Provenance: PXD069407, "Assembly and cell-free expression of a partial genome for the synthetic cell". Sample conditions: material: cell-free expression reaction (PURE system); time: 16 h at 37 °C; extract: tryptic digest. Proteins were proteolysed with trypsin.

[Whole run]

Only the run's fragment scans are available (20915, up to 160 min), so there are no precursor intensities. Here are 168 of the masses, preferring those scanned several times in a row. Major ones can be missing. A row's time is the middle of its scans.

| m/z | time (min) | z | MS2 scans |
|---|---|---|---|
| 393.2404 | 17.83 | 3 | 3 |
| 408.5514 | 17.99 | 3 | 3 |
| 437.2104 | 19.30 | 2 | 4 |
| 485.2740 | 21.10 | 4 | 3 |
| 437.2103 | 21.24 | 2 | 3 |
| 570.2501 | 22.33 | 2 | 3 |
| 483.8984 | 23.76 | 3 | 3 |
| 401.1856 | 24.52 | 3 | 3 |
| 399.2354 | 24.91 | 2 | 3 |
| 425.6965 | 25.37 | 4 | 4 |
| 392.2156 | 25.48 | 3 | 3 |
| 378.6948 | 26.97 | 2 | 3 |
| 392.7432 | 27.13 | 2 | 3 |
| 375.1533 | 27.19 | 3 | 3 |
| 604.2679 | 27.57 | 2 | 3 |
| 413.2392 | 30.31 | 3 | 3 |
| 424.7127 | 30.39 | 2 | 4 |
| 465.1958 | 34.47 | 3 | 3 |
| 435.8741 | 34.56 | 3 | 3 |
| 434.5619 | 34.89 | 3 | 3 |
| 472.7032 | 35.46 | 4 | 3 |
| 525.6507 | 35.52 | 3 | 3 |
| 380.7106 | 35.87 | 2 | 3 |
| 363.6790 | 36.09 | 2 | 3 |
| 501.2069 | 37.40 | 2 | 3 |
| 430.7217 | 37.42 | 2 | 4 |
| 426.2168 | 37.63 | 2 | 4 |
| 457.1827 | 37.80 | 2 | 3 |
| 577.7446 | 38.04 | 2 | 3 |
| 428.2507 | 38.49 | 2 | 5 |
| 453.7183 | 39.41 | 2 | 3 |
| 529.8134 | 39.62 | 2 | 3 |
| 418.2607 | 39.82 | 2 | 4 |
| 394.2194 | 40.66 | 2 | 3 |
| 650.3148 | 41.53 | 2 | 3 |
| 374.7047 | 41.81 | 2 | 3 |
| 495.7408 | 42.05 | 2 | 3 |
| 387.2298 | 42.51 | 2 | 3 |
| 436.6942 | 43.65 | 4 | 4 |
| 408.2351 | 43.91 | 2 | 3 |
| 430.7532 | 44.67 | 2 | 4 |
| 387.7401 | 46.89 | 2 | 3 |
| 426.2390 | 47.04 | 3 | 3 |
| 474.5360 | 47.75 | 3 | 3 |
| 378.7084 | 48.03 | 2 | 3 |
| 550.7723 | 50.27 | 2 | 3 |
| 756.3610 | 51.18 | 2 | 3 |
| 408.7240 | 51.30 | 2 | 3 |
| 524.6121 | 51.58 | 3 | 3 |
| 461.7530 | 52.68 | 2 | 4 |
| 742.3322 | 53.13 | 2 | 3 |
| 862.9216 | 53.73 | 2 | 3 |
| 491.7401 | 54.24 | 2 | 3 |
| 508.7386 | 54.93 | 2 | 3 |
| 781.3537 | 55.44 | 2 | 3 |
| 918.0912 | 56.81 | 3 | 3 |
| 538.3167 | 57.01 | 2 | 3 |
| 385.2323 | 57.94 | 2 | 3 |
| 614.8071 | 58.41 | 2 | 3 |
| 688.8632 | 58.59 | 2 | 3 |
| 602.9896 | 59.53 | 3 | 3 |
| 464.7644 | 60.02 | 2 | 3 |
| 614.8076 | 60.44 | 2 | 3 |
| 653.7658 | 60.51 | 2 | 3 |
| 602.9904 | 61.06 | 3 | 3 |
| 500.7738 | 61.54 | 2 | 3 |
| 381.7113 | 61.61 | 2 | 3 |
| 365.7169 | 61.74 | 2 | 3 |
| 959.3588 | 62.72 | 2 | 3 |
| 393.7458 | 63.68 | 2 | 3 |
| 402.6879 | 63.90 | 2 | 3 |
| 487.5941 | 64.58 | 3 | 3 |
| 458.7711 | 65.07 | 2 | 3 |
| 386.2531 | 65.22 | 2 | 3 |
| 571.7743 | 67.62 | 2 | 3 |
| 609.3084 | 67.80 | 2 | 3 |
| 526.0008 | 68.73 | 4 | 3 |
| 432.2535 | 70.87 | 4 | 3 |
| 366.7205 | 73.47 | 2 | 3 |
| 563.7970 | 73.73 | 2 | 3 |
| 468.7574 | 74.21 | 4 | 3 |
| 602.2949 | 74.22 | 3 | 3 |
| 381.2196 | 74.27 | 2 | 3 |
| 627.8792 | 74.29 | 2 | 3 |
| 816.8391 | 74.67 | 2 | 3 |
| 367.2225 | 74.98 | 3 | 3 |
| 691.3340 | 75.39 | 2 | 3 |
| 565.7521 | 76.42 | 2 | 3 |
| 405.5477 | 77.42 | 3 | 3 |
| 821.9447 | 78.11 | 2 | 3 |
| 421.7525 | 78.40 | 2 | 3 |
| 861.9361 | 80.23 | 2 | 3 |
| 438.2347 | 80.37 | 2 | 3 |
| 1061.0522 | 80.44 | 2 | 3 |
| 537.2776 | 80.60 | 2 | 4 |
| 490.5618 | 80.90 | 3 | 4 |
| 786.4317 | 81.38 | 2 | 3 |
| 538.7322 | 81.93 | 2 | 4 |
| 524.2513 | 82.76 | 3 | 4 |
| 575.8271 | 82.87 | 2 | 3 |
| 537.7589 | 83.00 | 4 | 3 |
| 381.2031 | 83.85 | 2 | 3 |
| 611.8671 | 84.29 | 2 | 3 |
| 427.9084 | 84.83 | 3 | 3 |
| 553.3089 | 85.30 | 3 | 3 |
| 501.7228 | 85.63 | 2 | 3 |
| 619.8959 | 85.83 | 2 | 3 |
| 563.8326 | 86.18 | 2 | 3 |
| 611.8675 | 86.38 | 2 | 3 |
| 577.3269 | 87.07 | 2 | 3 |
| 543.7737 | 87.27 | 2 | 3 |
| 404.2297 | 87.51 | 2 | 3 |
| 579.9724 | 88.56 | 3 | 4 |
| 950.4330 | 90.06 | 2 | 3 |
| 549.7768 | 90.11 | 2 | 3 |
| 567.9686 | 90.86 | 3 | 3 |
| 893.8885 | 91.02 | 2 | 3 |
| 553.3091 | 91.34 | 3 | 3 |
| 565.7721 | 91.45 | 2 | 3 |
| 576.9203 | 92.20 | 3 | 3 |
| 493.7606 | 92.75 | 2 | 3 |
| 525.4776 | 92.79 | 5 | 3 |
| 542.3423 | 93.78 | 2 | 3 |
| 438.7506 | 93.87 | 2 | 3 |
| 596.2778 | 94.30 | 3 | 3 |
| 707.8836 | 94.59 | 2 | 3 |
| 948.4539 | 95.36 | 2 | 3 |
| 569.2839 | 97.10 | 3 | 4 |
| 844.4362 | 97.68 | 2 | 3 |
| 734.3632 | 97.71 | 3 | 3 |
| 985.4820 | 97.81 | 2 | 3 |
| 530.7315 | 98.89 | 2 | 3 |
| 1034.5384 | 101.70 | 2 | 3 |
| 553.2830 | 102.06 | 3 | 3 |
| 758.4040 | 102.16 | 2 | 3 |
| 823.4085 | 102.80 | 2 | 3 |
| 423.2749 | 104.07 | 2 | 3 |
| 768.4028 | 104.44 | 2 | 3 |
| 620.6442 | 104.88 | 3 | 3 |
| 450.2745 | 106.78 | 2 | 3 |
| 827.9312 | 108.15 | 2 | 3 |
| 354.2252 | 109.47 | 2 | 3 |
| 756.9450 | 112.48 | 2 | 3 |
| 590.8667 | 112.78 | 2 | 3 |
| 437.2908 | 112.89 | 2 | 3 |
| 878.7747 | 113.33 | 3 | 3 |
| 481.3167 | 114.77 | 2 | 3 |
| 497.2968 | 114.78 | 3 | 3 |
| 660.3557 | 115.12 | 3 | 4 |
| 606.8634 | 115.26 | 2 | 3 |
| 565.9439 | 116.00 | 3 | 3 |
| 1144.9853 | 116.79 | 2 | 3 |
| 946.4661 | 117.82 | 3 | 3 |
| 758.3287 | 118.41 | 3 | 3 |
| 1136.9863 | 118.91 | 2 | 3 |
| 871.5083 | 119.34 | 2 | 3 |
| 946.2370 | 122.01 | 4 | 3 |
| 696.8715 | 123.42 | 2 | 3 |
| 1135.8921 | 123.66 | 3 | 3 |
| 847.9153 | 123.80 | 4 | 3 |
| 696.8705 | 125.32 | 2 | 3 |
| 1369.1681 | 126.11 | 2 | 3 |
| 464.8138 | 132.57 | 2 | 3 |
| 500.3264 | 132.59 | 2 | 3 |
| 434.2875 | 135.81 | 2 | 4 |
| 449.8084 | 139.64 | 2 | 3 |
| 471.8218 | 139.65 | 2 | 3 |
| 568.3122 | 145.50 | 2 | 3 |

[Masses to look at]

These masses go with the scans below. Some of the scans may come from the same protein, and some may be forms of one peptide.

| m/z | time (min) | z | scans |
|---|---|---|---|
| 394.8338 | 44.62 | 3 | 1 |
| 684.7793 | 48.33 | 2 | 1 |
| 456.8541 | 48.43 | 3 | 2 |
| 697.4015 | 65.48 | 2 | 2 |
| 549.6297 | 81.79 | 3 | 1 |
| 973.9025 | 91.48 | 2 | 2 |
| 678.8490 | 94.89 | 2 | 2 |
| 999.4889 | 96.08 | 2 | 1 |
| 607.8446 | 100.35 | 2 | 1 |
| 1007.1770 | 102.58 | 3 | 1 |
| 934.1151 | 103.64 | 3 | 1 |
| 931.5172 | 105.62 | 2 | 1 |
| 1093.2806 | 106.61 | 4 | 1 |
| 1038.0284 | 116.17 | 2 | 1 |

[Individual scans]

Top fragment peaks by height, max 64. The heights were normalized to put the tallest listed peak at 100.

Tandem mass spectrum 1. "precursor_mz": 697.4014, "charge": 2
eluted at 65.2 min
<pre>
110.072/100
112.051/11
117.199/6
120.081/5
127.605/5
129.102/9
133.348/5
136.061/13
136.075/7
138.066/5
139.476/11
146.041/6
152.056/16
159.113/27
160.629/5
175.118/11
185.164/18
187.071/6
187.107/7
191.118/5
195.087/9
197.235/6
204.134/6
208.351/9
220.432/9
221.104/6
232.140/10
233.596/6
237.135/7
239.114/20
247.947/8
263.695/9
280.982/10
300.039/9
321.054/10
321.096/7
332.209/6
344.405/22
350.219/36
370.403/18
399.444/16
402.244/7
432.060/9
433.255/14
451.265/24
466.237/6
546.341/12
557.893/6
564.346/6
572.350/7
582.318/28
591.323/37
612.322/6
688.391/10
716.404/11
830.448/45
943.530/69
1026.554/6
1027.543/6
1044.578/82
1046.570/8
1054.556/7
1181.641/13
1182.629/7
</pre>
Possible identities: {"LVHTLNGSGLAVGR": "99%"}
Peak annotations: 175.118 -> y1 | 232.140 -> y2 | 402.244 -> y4 | 572.350 -> y6 | 716.404 -> y8 | 830.448 -> y9 | 943.530 -> y10 | 1044.578 -> y11 | 1181.641 -> y12 | 591.323 -> y12++ | 350.219 -> b3 | 451.265 -> b4 | 564.346 -> b5 | 1026.554 -> y11-H2O | 1027.543 -> y11-NH3 | 582.318 -> y12-H2O++ | 332.209 -> b3-H2O | 433.255 -> b4-H2O | 546.341 -> b5-H2O | 1046.570 -> b11-NH3 | 185.164 -> a2 | 688.391 -> p-H2O++ | 221.104 -> internal-HT-H2O | 237.135 -> internal-VH | 239.114 -> internal-HT | 466.237 -> internal-HTLN | 110.072 -> immonium H

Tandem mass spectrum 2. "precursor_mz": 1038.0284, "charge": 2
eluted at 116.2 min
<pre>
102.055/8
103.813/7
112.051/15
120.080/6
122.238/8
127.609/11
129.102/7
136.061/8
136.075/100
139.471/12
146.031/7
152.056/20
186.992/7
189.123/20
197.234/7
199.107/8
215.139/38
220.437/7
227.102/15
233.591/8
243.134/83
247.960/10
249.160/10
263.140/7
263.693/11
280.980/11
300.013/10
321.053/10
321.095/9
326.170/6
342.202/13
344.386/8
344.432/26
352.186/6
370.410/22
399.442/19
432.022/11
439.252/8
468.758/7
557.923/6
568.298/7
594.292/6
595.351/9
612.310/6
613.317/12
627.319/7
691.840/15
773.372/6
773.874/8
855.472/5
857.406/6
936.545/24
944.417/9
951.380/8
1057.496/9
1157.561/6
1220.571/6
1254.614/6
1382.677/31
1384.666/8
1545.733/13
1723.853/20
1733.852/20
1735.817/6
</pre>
Possible identities: {"IEVPEVLRPYMN(-17.03)GLEYIG": "35%"}
Peak annotations: 189.123 -> y2 | 352.186 -> y3 | 1733.852 -> y15 | 243.134 -> b2 | 342.202 -> b3 | 439.252 -> b4 | 568.298 -> b5 | 936.545 -> b8 | 1723.853 -> b15 | 215.139 -> a2 | 326.170 -> internal-EVP | 595.351 -> internal-PEVLR | 102.055 -> immonium E | 136.075 -> immonium Y

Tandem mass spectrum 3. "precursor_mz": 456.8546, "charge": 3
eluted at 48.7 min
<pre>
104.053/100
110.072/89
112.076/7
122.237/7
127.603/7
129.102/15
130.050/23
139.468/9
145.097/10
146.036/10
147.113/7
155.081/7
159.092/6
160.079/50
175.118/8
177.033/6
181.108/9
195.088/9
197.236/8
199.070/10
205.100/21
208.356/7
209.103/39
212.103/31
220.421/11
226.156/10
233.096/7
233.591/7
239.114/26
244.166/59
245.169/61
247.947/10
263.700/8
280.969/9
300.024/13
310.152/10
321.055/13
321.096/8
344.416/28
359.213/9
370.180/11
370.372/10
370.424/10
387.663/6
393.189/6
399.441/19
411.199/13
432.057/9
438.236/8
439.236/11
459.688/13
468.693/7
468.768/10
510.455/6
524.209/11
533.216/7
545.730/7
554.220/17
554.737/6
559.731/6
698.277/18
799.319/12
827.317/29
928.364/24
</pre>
Possible identities: {"MTAHTPC(+305.07)FR": "70%"}
Peak annotations: 175.118 -> y1 | 827.317 -> y4 | 928.364 -> y5 | 533.216 -> y6++ | 233.096 -> b2 | 524.209 -> y6-H2O++ | 559.731 -> y7-H2O++ | 205.100 -> a2 | 310.152 -> internal-TAH | 411.199 -> internal-TAHT | 104.053 -> immonium M | 110.072 -> immonium H

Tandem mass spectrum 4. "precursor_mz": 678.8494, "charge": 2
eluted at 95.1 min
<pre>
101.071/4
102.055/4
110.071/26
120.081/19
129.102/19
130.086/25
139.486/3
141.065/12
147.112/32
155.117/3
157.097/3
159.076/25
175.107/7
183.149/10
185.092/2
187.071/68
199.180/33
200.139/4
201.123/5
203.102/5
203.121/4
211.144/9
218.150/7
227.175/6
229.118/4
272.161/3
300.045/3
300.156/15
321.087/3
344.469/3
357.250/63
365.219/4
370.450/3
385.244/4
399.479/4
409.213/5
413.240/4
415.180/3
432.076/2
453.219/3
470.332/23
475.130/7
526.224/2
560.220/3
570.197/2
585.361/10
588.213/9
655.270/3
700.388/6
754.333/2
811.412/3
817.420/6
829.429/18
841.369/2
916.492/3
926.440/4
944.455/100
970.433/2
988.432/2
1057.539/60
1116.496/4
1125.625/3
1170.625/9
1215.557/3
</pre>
Possible identities: {"GEIIDEDDLPIK": "99%"}
Peak annotations: 147.112 -> y1 | 357.250 -> y3 | 470.332 -> y4 | 585.361 -> y5 | 700.388 -> y6 | 829.429 -> y7 | 944.455 -> y8 | 1057.539 -> y9 | 1170.625 -> y10 | 187.071 -> b2 | 300.156 -> b3 | 413.240 -> b4 | 129.102 -> y1-H2O | 130.086 -> y1-NH3 | 811.412 -> y7-H2O | 926.440 -> y8-H2O | 159.076 -> a2 | 272.161 -> a3 | 385.244 -> a4 | 183.149 -> internal-LP-CO | 199.180 -> internal-II-CO | 201.123 -> internal-ID-CO | 211.144 -> internal-LP | 227.175 -> internal-II | 229.118 -> internal-ID | 475.130 -> internal-DEDD | 102.055 -> immonium E
Probably co-isolated: TTGEHEVSFQVHSEVFAK, 3+, precursor 678.00. Ions: 203.102 -> b2 | 218.150 -> y2 | 365.219 -> y3 | 526.224 -> b5 | 655.270 -> b6 | 754.333 -> b7 | 817.420 -> y7 | 841.369 -> b8 | 916.492 -> y8 | 988.432 -> b9 | 1116.496 -> b10 | 1215.557 -> b11

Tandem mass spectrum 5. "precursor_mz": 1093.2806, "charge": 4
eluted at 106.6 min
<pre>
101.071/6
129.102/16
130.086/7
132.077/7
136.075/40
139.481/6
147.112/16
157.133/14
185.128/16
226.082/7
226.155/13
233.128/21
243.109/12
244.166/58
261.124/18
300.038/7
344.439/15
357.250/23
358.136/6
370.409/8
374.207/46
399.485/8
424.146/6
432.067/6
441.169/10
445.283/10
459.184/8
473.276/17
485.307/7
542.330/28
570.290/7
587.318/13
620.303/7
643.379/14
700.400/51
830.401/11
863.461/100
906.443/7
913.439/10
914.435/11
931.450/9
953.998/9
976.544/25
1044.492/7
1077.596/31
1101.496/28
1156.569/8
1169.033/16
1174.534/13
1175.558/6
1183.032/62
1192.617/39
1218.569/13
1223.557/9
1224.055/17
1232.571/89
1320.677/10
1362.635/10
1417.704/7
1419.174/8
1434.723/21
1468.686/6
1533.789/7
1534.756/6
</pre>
Possible identities: {"ALSQFMLDLHTEQHGYSENYVPYLVNQDTLYGTGQLPK": "99%"}
Peak annotations: 147.112 -> y1 | 244.166 -> y2 | 357.250 -> y3 | 485.307 -> y4 | 542.330 -> y5 | 643.379 -> y6 | 700.400 -> y7 | 863.461 -> y8 | 976.544 -> y9 | 1077.596 -> y10 | 1192.617 -> y11 | 1320.677 -> y12 | 1434.723 -> y13 | 1533.789 -> y14 | 953.998 -> y17++ | 185.128 -> b2 | 906.443 -> b8 | 1156.569 -> b10 | 1044.492 -> b18++ | 1101.496 -> b19++ | 1183.032 -> b20++ | 1232.571 -> b21++ | 1362.635 -> b23++ | 1419.174 -> b24++ | 1468.686 -> b25++ | 129.102 -> y1-H2O | 130.086 -> y1-NH3 | 226.155 -> y2-H2O | 1417.704 -> y13-NH3 | 570.290 -> b10-NH3++ | 620.303 -> b11-H2O++ | 1174.534 -> b20-NH3++ | 1223.557 -> b21-H2O++ | 1224.055 -> b21-NH3++ | 157.133 -> a2 | 233.128 -> internal-PY-CO | 243.109 -> internal-NQ | 261.124 -> internal-PY | 358.136 -> internal-NQD | 374.207 -> internal-PYL | 459.184 -> internal-NQDT | 473.276 -> internal-VPYL | 587.318 -> internal-PYLVN | 101.071 -> immonium Q | 136.075 -> immonium Y

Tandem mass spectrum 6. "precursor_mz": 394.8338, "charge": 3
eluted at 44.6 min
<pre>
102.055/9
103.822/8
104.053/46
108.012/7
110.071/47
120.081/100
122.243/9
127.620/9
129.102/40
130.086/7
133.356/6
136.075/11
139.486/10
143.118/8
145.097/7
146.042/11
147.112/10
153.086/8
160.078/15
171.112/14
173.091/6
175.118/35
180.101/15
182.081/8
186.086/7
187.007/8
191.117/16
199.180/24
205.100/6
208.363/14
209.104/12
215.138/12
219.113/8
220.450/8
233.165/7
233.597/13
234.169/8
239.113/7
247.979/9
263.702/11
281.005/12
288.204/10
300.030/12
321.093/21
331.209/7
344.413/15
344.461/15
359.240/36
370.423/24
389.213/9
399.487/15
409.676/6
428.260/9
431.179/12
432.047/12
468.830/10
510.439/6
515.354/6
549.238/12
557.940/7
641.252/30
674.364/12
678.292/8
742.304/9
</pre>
Possible identities: {"MTAHTPC(+119.00)FR": "30%"}
Peak annotations: 175.118 -> y1 | 641.252 -> y4 | 742.304 -> y5 | 153.086 -> y2-NH3++ | 431.179 -> y6-H2O++ | 205.100 -> a2 | 104.053 -> immonium M | 110.071 -> immonium H | 120.081 -> immonium F

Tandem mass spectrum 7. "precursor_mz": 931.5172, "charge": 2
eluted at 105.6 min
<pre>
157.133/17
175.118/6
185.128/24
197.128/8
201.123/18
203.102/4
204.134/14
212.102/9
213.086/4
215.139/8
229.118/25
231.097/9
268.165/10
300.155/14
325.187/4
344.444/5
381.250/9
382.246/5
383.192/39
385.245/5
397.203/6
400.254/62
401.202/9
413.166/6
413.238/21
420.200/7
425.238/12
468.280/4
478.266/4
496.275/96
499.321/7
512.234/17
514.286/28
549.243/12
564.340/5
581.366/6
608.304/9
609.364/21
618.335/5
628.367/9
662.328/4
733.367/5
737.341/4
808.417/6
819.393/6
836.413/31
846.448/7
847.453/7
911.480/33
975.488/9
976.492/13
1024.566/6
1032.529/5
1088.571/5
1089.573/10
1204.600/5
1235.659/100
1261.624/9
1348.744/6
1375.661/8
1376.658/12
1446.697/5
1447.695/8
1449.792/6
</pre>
Possible identities: {"DIALTIPNLPADEVPVGK": "99%"}
Peak annotations: 204.134 -> y2 | 400.254 -> y4 | 499.321 -> y5 | 628.367 -> y6 | 911.480 -> y9 | 1024.566 -> y10 | 1235.659 -> y12 | 618.335 -> y12++ | 1348.744 -> y13 | 1449.792 -> y14 | 229.118 -> b2 | 300.155 -> b3 | 413.238 -> b4 | 514.286 -> b5 | 382.246 -> y4-H2O | 496.275 -> b5-H2O | 609.364 -> b6-H2O | 201.123 -> a2 | 385.245 -> a4 | 197.128 -> internal-VP | 212.102 -> internal-PN | 215.139 -> internal-LT | 325.187 -> internal-IPN | 413.166 -> internal-PADE | 425.238 -> internal-EVPV | 512.234 -> internal-PADEV | 608.304 -> internal-PNLPAD
Probably co-isolated: ALTEANGDIELAIENMR, 2+, precursor 930.46. Ions: 175.118 -> y1 | 185.128 -> b2 | 420.200 -> y3 | 549.243 -> y4 | 662.328 -> y5 | 733.367 -> y6 | 846.448 -> y7 | 975.488 -> y8 | 1088.571 -> y9

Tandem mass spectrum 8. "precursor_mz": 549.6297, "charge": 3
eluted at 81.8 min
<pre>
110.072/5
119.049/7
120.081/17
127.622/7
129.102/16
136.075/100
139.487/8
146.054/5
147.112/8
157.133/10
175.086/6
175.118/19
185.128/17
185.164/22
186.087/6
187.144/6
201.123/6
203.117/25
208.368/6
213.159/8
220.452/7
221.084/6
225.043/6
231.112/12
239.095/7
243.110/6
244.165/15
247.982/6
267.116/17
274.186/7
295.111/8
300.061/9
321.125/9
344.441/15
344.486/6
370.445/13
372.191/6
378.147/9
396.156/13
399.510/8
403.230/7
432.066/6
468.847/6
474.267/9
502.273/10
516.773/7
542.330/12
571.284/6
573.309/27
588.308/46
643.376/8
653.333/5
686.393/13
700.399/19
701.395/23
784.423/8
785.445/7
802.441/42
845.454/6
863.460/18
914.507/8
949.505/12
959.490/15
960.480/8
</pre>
Relative to scan 5, this peptide measures about 2723.23 Da lighter. The peaks in common include scan 5's y1, y2, y5, y6, y7 and y8.
Possible identities: {"LVNQDTLYGTGQLPK": "99%"}
Peak annotations: 147.112 -> y1 | 244.165 -> y2 | 542.330 -> y5 | 643.376 -> y6 | 700.399 -> y7 | 863.460 -> y8 | 213.159 -> b2 | 784.423 -> b7 | 129.102 -> y1-H2O | 845.454 -> y8-H2O | 185.164 -> a2 | 136.075 -> immonium Y

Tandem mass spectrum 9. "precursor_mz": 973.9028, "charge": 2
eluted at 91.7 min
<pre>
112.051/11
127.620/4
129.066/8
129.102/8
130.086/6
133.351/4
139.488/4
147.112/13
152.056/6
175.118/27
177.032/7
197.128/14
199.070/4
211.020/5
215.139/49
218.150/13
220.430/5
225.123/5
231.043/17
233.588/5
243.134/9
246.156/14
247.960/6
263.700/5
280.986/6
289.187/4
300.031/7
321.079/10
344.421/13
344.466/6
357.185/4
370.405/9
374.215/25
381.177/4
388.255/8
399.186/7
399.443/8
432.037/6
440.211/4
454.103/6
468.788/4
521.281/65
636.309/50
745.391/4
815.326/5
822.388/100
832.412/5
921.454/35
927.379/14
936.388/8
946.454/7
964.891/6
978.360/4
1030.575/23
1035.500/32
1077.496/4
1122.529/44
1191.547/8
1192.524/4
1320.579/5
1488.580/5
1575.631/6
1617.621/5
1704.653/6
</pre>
Possible identities: {"EISSC(+305.07)SNVWDFQAR": "90%"}
Peak annotations: 175.118 -> y1 | 246.156 -> y2 | 374.215 -> y3 | 521.281 -> y4 | 636.309 -> y5 | 822.388 -> y6 | 921.454 -> y7 | 1035.500 -> y8 | 1122.529 -> y9 | 1617.621 -> y11 | 1704.653 -> y12 | 243.134 -> b2 | 357.185 -> y3-NH3 | 225.123 -> b2-H2O | 399.186 -> b4-H2O | 215.139 -> a2 | 964.891 -> p-H2O++

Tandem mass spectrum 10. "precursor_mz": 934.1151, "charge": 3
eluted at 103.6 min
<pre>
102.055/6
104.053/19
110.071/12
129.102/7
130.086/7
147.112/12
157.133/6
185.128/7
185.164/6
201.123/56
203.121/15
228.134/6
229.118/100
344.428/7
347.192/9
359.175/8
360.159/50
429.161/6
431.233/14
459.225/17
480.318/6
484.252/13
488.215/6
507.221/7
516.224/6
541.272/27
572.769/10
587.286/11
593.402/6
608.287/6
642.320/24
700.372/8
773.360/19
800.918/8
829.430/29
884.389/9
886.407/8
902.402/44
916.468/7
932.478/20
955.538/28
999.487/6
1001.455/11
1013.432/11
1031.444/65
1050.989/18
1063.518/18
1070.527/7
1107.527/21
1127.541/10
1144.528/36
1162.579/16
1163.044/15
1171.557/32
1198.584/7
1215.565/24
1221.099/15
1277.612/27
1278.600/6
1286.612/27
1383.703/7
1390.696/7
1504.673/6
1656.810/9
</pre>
Possible identities: {"VEMVQIVRPEDSMAALEEMTGHAEK": "99%"}
Peak annotations: 147.112 -> y1 | 347.192 -> y3 | 484.252 -> y4 | 541.272 -> y5 | 642.320 -> y6 | 773.360 -> y7 | 902.402 -> y8 | 1031.444 -> y9 | 516.224 -> y9++ | 1144.528 -> y10 | 572.769 -> y10++ | 1215.565 -> y11 | 608.287 -> y11++ | 1286.612 -> y12 | 1504.673 -> y14 | 1001.455 -> y18++ | 1050.989 -> y19++ | 1107.527 -> y20++ | 1171.557 -> y21++ | 1221.099 -> y22++ | 229.118 -> b2 | 360.159 -> b3 | 459.225 -> b4 | 587.286 -> b5 | 700.372 -> b6 | 955.538 -> b8 | 1383.703 -> b12 | 1656.810 -> b15 | 129.102 -> y1-H2O | 130.086 -> y1-NH3 | 884.389 -> y8-H2O | 1013.432 -> y9-H2O | 507.221 -> y9-H2O++ | 1163.044 -> y21-NH3++ | 1277.612 -> y23-H2O++ | 201.123 -> a2 | 431.233 -> a4 | 157.133 -> internal-AL-CO | 185.128 -> internal-AL | 228.134 -> internal-VQ | 359.175 -> internal-MVQ | 429.161 -> internal-PEDS | 488.215 -> internal-EMVQ | 102.055 -> immonium E | 104.053 -> immonium M | 110.071 -> immonium H

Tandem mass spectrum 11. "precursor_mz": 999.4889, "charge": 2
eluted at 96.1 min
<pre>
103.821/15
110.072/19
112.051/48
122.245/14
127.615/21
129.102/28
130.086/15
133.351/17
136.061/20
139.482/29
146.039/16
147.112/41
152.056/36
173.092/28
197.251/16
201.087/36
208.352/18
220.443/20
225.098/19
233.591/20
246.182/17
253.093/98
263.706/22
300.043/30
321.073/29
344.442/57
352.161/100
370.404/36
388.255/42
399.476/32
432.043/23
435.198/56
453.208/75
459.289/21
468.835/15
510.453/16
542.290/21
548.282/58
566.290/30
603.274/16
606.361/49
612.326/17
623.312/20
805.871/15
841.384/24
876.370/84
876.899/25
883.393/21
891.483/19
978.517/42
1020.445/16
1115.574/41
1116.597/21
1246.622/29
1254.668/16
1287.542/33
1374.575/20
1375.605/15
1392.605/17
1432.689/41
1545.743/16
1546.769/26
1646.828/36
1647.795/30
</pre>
Possible identities: {"DHVTLGEMHSGLDFAAAVK": "99%"}
Peak annotations: 147.112 -> y1 | 246.182 -> y2 | 388.255 -> y4 | 459.289 -> y5 | 606.361 -> y6 | 891.483 -> y9 | 978.517 -> y10 | 1115.574 -> y11 | 1246.622 -> y12 | 1432.689 -> y14 | 1545.743 -> y15 | 1646.828 -> y16 | 253.093 -> b2 | 352.161 -> b3 | 453.208 -> b4 | 566.290 -> b5 | 623.312 -> b6 | 883.393 -> b8 | 1020.445 -> b9 | 1392.605 -> b13 | 805.871 -> b15++ | 841.384 -> b16++ | 876.899 -> b17++ | 129.102 -> y1-H2O | 130.086 -> y1-NH3 | 435.198 -> b4-H2O | 548.282 -> b5-H2O | 225.098 -> a2 | 110.072 -> immonium H

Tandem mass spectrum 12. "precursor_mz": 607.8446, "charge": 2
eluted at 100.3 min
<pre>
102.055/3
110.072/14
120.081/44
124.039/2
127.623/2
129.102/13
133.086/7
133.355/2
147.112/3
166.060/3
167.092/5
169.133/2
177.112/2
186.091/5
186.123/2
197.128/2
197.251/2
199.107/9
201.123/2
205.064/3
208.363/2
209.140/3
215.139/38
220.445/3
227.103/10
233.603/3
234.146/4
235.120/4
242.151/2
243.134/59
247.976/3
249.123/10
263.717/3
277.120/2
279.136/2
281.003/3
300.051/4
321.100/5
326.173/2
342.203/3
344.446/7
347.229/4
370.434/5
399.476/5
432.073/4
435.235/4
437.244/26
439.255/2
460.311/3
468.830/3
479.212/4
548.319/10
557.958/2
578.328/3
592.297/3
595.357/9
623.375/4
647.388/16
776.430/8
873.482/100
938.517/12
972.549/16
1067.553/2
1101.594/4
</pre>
Possible identities: {"IEVPEVLRPY": "99%"}
Peak annotations: 279.136 -> y2 | 435.235 -> y3 | 548.319 -> y4 | 647.388 -> y5 | 776.430 -> y6 | 873.482 -> y7 | 437.244 -> y7++ | 972.549 -> y8 | 1101.594 -> y9 | 243.134 -> b2 | 342.203 -> b3 | 439.255 -> b4 | 215.139 -> a2 | 169.133 -> internal-VP-CO | 197.128 -> internal-VP | 199.107 -> internal-PE-CO | 227.103 -> internal-PE | 326.173 -> internal-EVP | 595.357 -> internal-PEVLR | 102.055 -> immonium E

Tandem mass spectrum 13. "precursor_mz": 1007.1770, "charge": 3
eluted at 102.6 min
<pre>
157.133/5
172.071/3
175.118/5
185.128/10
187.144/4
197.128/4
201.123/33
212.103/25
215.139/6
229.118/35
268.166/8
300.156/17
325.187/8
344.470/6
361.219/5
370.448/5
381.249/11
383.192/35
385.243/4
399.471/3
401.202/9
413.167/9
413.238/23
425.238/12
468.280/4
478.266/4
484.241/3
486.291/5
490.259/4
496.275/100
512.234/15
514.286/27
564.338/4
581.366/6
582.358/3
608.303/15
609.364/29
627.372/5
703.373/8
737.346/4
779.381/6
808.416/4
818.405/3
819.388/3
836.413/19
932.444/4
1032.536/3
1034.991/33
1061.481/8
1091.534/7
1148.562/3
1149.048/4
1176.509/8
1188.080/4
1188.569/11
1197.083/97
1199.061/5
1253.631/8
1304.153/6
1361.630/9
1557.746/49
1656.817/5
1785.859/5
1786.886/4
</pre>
Against scan 7, the neutral mass is about 1157.49 Da heavier. Shared peaks include that scan's b2, b3, b4 and b5. Moved by the same mass, divided by the ion's charge: that scan's y2 to 1361.630 (y12 here), y4 to 1557.746 (y14 here), y5 to 1656.817 (y15 here), y6 to 1785.859 (y16 here), y12++ to 1197.083 (y22++ here).
Possible identities: {"DIALTIPNLPADEVPVGKDENDNVEVSR": "99%"}
Peak annotations: 175.118 -> y1 | 361.219 -> y3 | 490.259 -> y4 | 703.373 -> y6 | 818.405 -> y7 | 932.444 -> y8 | 1061.481 -> y9 | 1176.509 -> y10 | 1361.630 -> y12 | 1557.746 -> y14 | 779.381 -> y14++ | 1656.817 -> y15 | 1785.859 -> y16 | 1034.991 -> y19++ | 1091.534 -> y20++ | 1148.562 -> y21++ | 1197.083 -> y22++ | 1253.631 -> y23++ | 1304.153 -> y24++ | 229.118 -> b2 | 300.156 -> b3 | 413.238 -> b4 | 514.286 -> b5 | 627.372 -> b6 | 1188.080 -> y22-H2O++ | 1188.569 -> y22-NH3++ | 496.275 -> b5-H2O | 609.364 -> b6-H2O | 201.123 -> a2 | 385.243 -> a4 | 486.291 -> a5 | 157.133 -> internal-IA-CO | 185.128 -> internal-IA | 187.144 -> internal-LT-CO | 197.128 -> internal-VP | 212.103 -> internal-PN | 215.139 -> internal-LT | 325.187 -> internal-IPN | 413.167 -> internal-PADE | 425.238 -> internal-EVPV | 512.234 -> internal-PADEV | 608.303 -> internal-PNLPAD

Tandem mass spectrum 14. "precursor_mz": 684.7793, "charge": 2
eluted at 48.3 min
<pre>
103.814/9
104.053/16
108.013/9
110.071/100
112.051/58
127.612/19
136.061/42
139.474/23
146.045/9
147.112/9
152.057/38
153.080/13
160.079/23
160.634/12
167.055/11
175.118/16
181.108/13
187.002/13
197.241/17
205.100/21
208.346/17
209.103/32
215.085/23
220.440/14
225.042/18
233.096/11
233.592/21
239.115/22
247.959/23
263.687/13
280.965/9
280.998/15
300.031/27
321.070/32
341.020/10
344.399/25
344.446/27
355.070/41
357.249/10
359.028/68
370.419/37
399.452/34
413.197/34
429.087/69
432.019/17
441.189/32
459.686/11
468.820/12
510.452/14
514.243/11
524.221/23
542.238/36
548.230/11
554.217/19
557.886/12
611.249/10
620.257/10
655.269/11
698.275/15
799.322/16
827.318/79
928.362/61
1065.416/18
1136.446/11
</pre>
Possible identities: {"MTAHTPC(+305.07)FR": "85%"}
Peak annotations: 175.118 -> y1 | 827.318 -> y4 | 928.362 -> y5 | 1065.416 -> y6 | 1136.446 -> y7 | 233.096 -> b2 | 441.189 -> b4 | 542.238 -> b5 | 215.085 -> b2-H2O | 524.221 -> b5-H2O | 205.100 -> a2 | 413.197 -> a4 | 514.243 -> a5 | 104.053 -> immonium M | 110.071 -> immonium H

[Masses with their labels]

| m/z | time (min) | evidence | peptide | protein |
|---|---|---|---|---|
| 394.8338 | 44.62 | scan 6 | MTAHTPC(+119.00)FR (only a guess) | serS, if the peptide is right |
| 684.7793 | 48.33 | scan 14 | MTAHTPC(+305.07)FR | serS |
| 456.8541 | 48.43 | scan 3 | MTAHTPC(+305.07)FR (uncertain) | serS, if the peptide is right |
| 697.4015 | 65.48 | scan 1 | LVHTLNGSGLAVGR | serS |
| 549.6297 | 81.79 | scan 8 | LVNQDTLYGTGQLPK | serS |
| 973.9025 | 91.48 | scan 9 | EISSC(+305.07)SNVWDFQAR | serS |
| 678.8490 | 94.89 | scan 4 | GEIIDEDDLPIK | serS |
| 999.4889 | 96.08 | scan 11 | DHVTLGEMHSGLDFAAAVK | serS |
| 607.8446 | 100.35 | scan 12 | IEVPEVLRPY | serS |
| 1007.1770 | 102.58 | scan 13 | DIALTIPNLPADEVPVGKDENDNVEVSR | serS |
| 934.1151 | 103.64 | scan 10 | VEMVQIVRPEDSMAALEEMTGHAEK | serS |
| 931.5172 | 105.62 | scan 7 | DIALTIPNLPADEVPVGK | serS |
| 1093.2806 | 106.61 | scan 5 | ALSQFMLDLHTEQHGYSENYVPYLVNQDTLYGTGQLPK | serS |
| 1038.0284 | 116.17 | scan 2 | IEVPEVLRPYMN(-17.03)GLEYIG (only a guess) | serS, if the peptide is right |

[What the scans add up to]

- Scans 1, 4, 5, 7, 8, 9, 10, 11, 12, 13 and 14: 11 peptides of Serine--tRNA ligase (serS, P0A8L3, Escherichia coli). These scans cover residues 98-125, 138-156, 175-212, 248-268, 290-314, 355-368, 384-397 and 413-422 of its 430 residues. Scans 2, 3 and 6 may belong here too.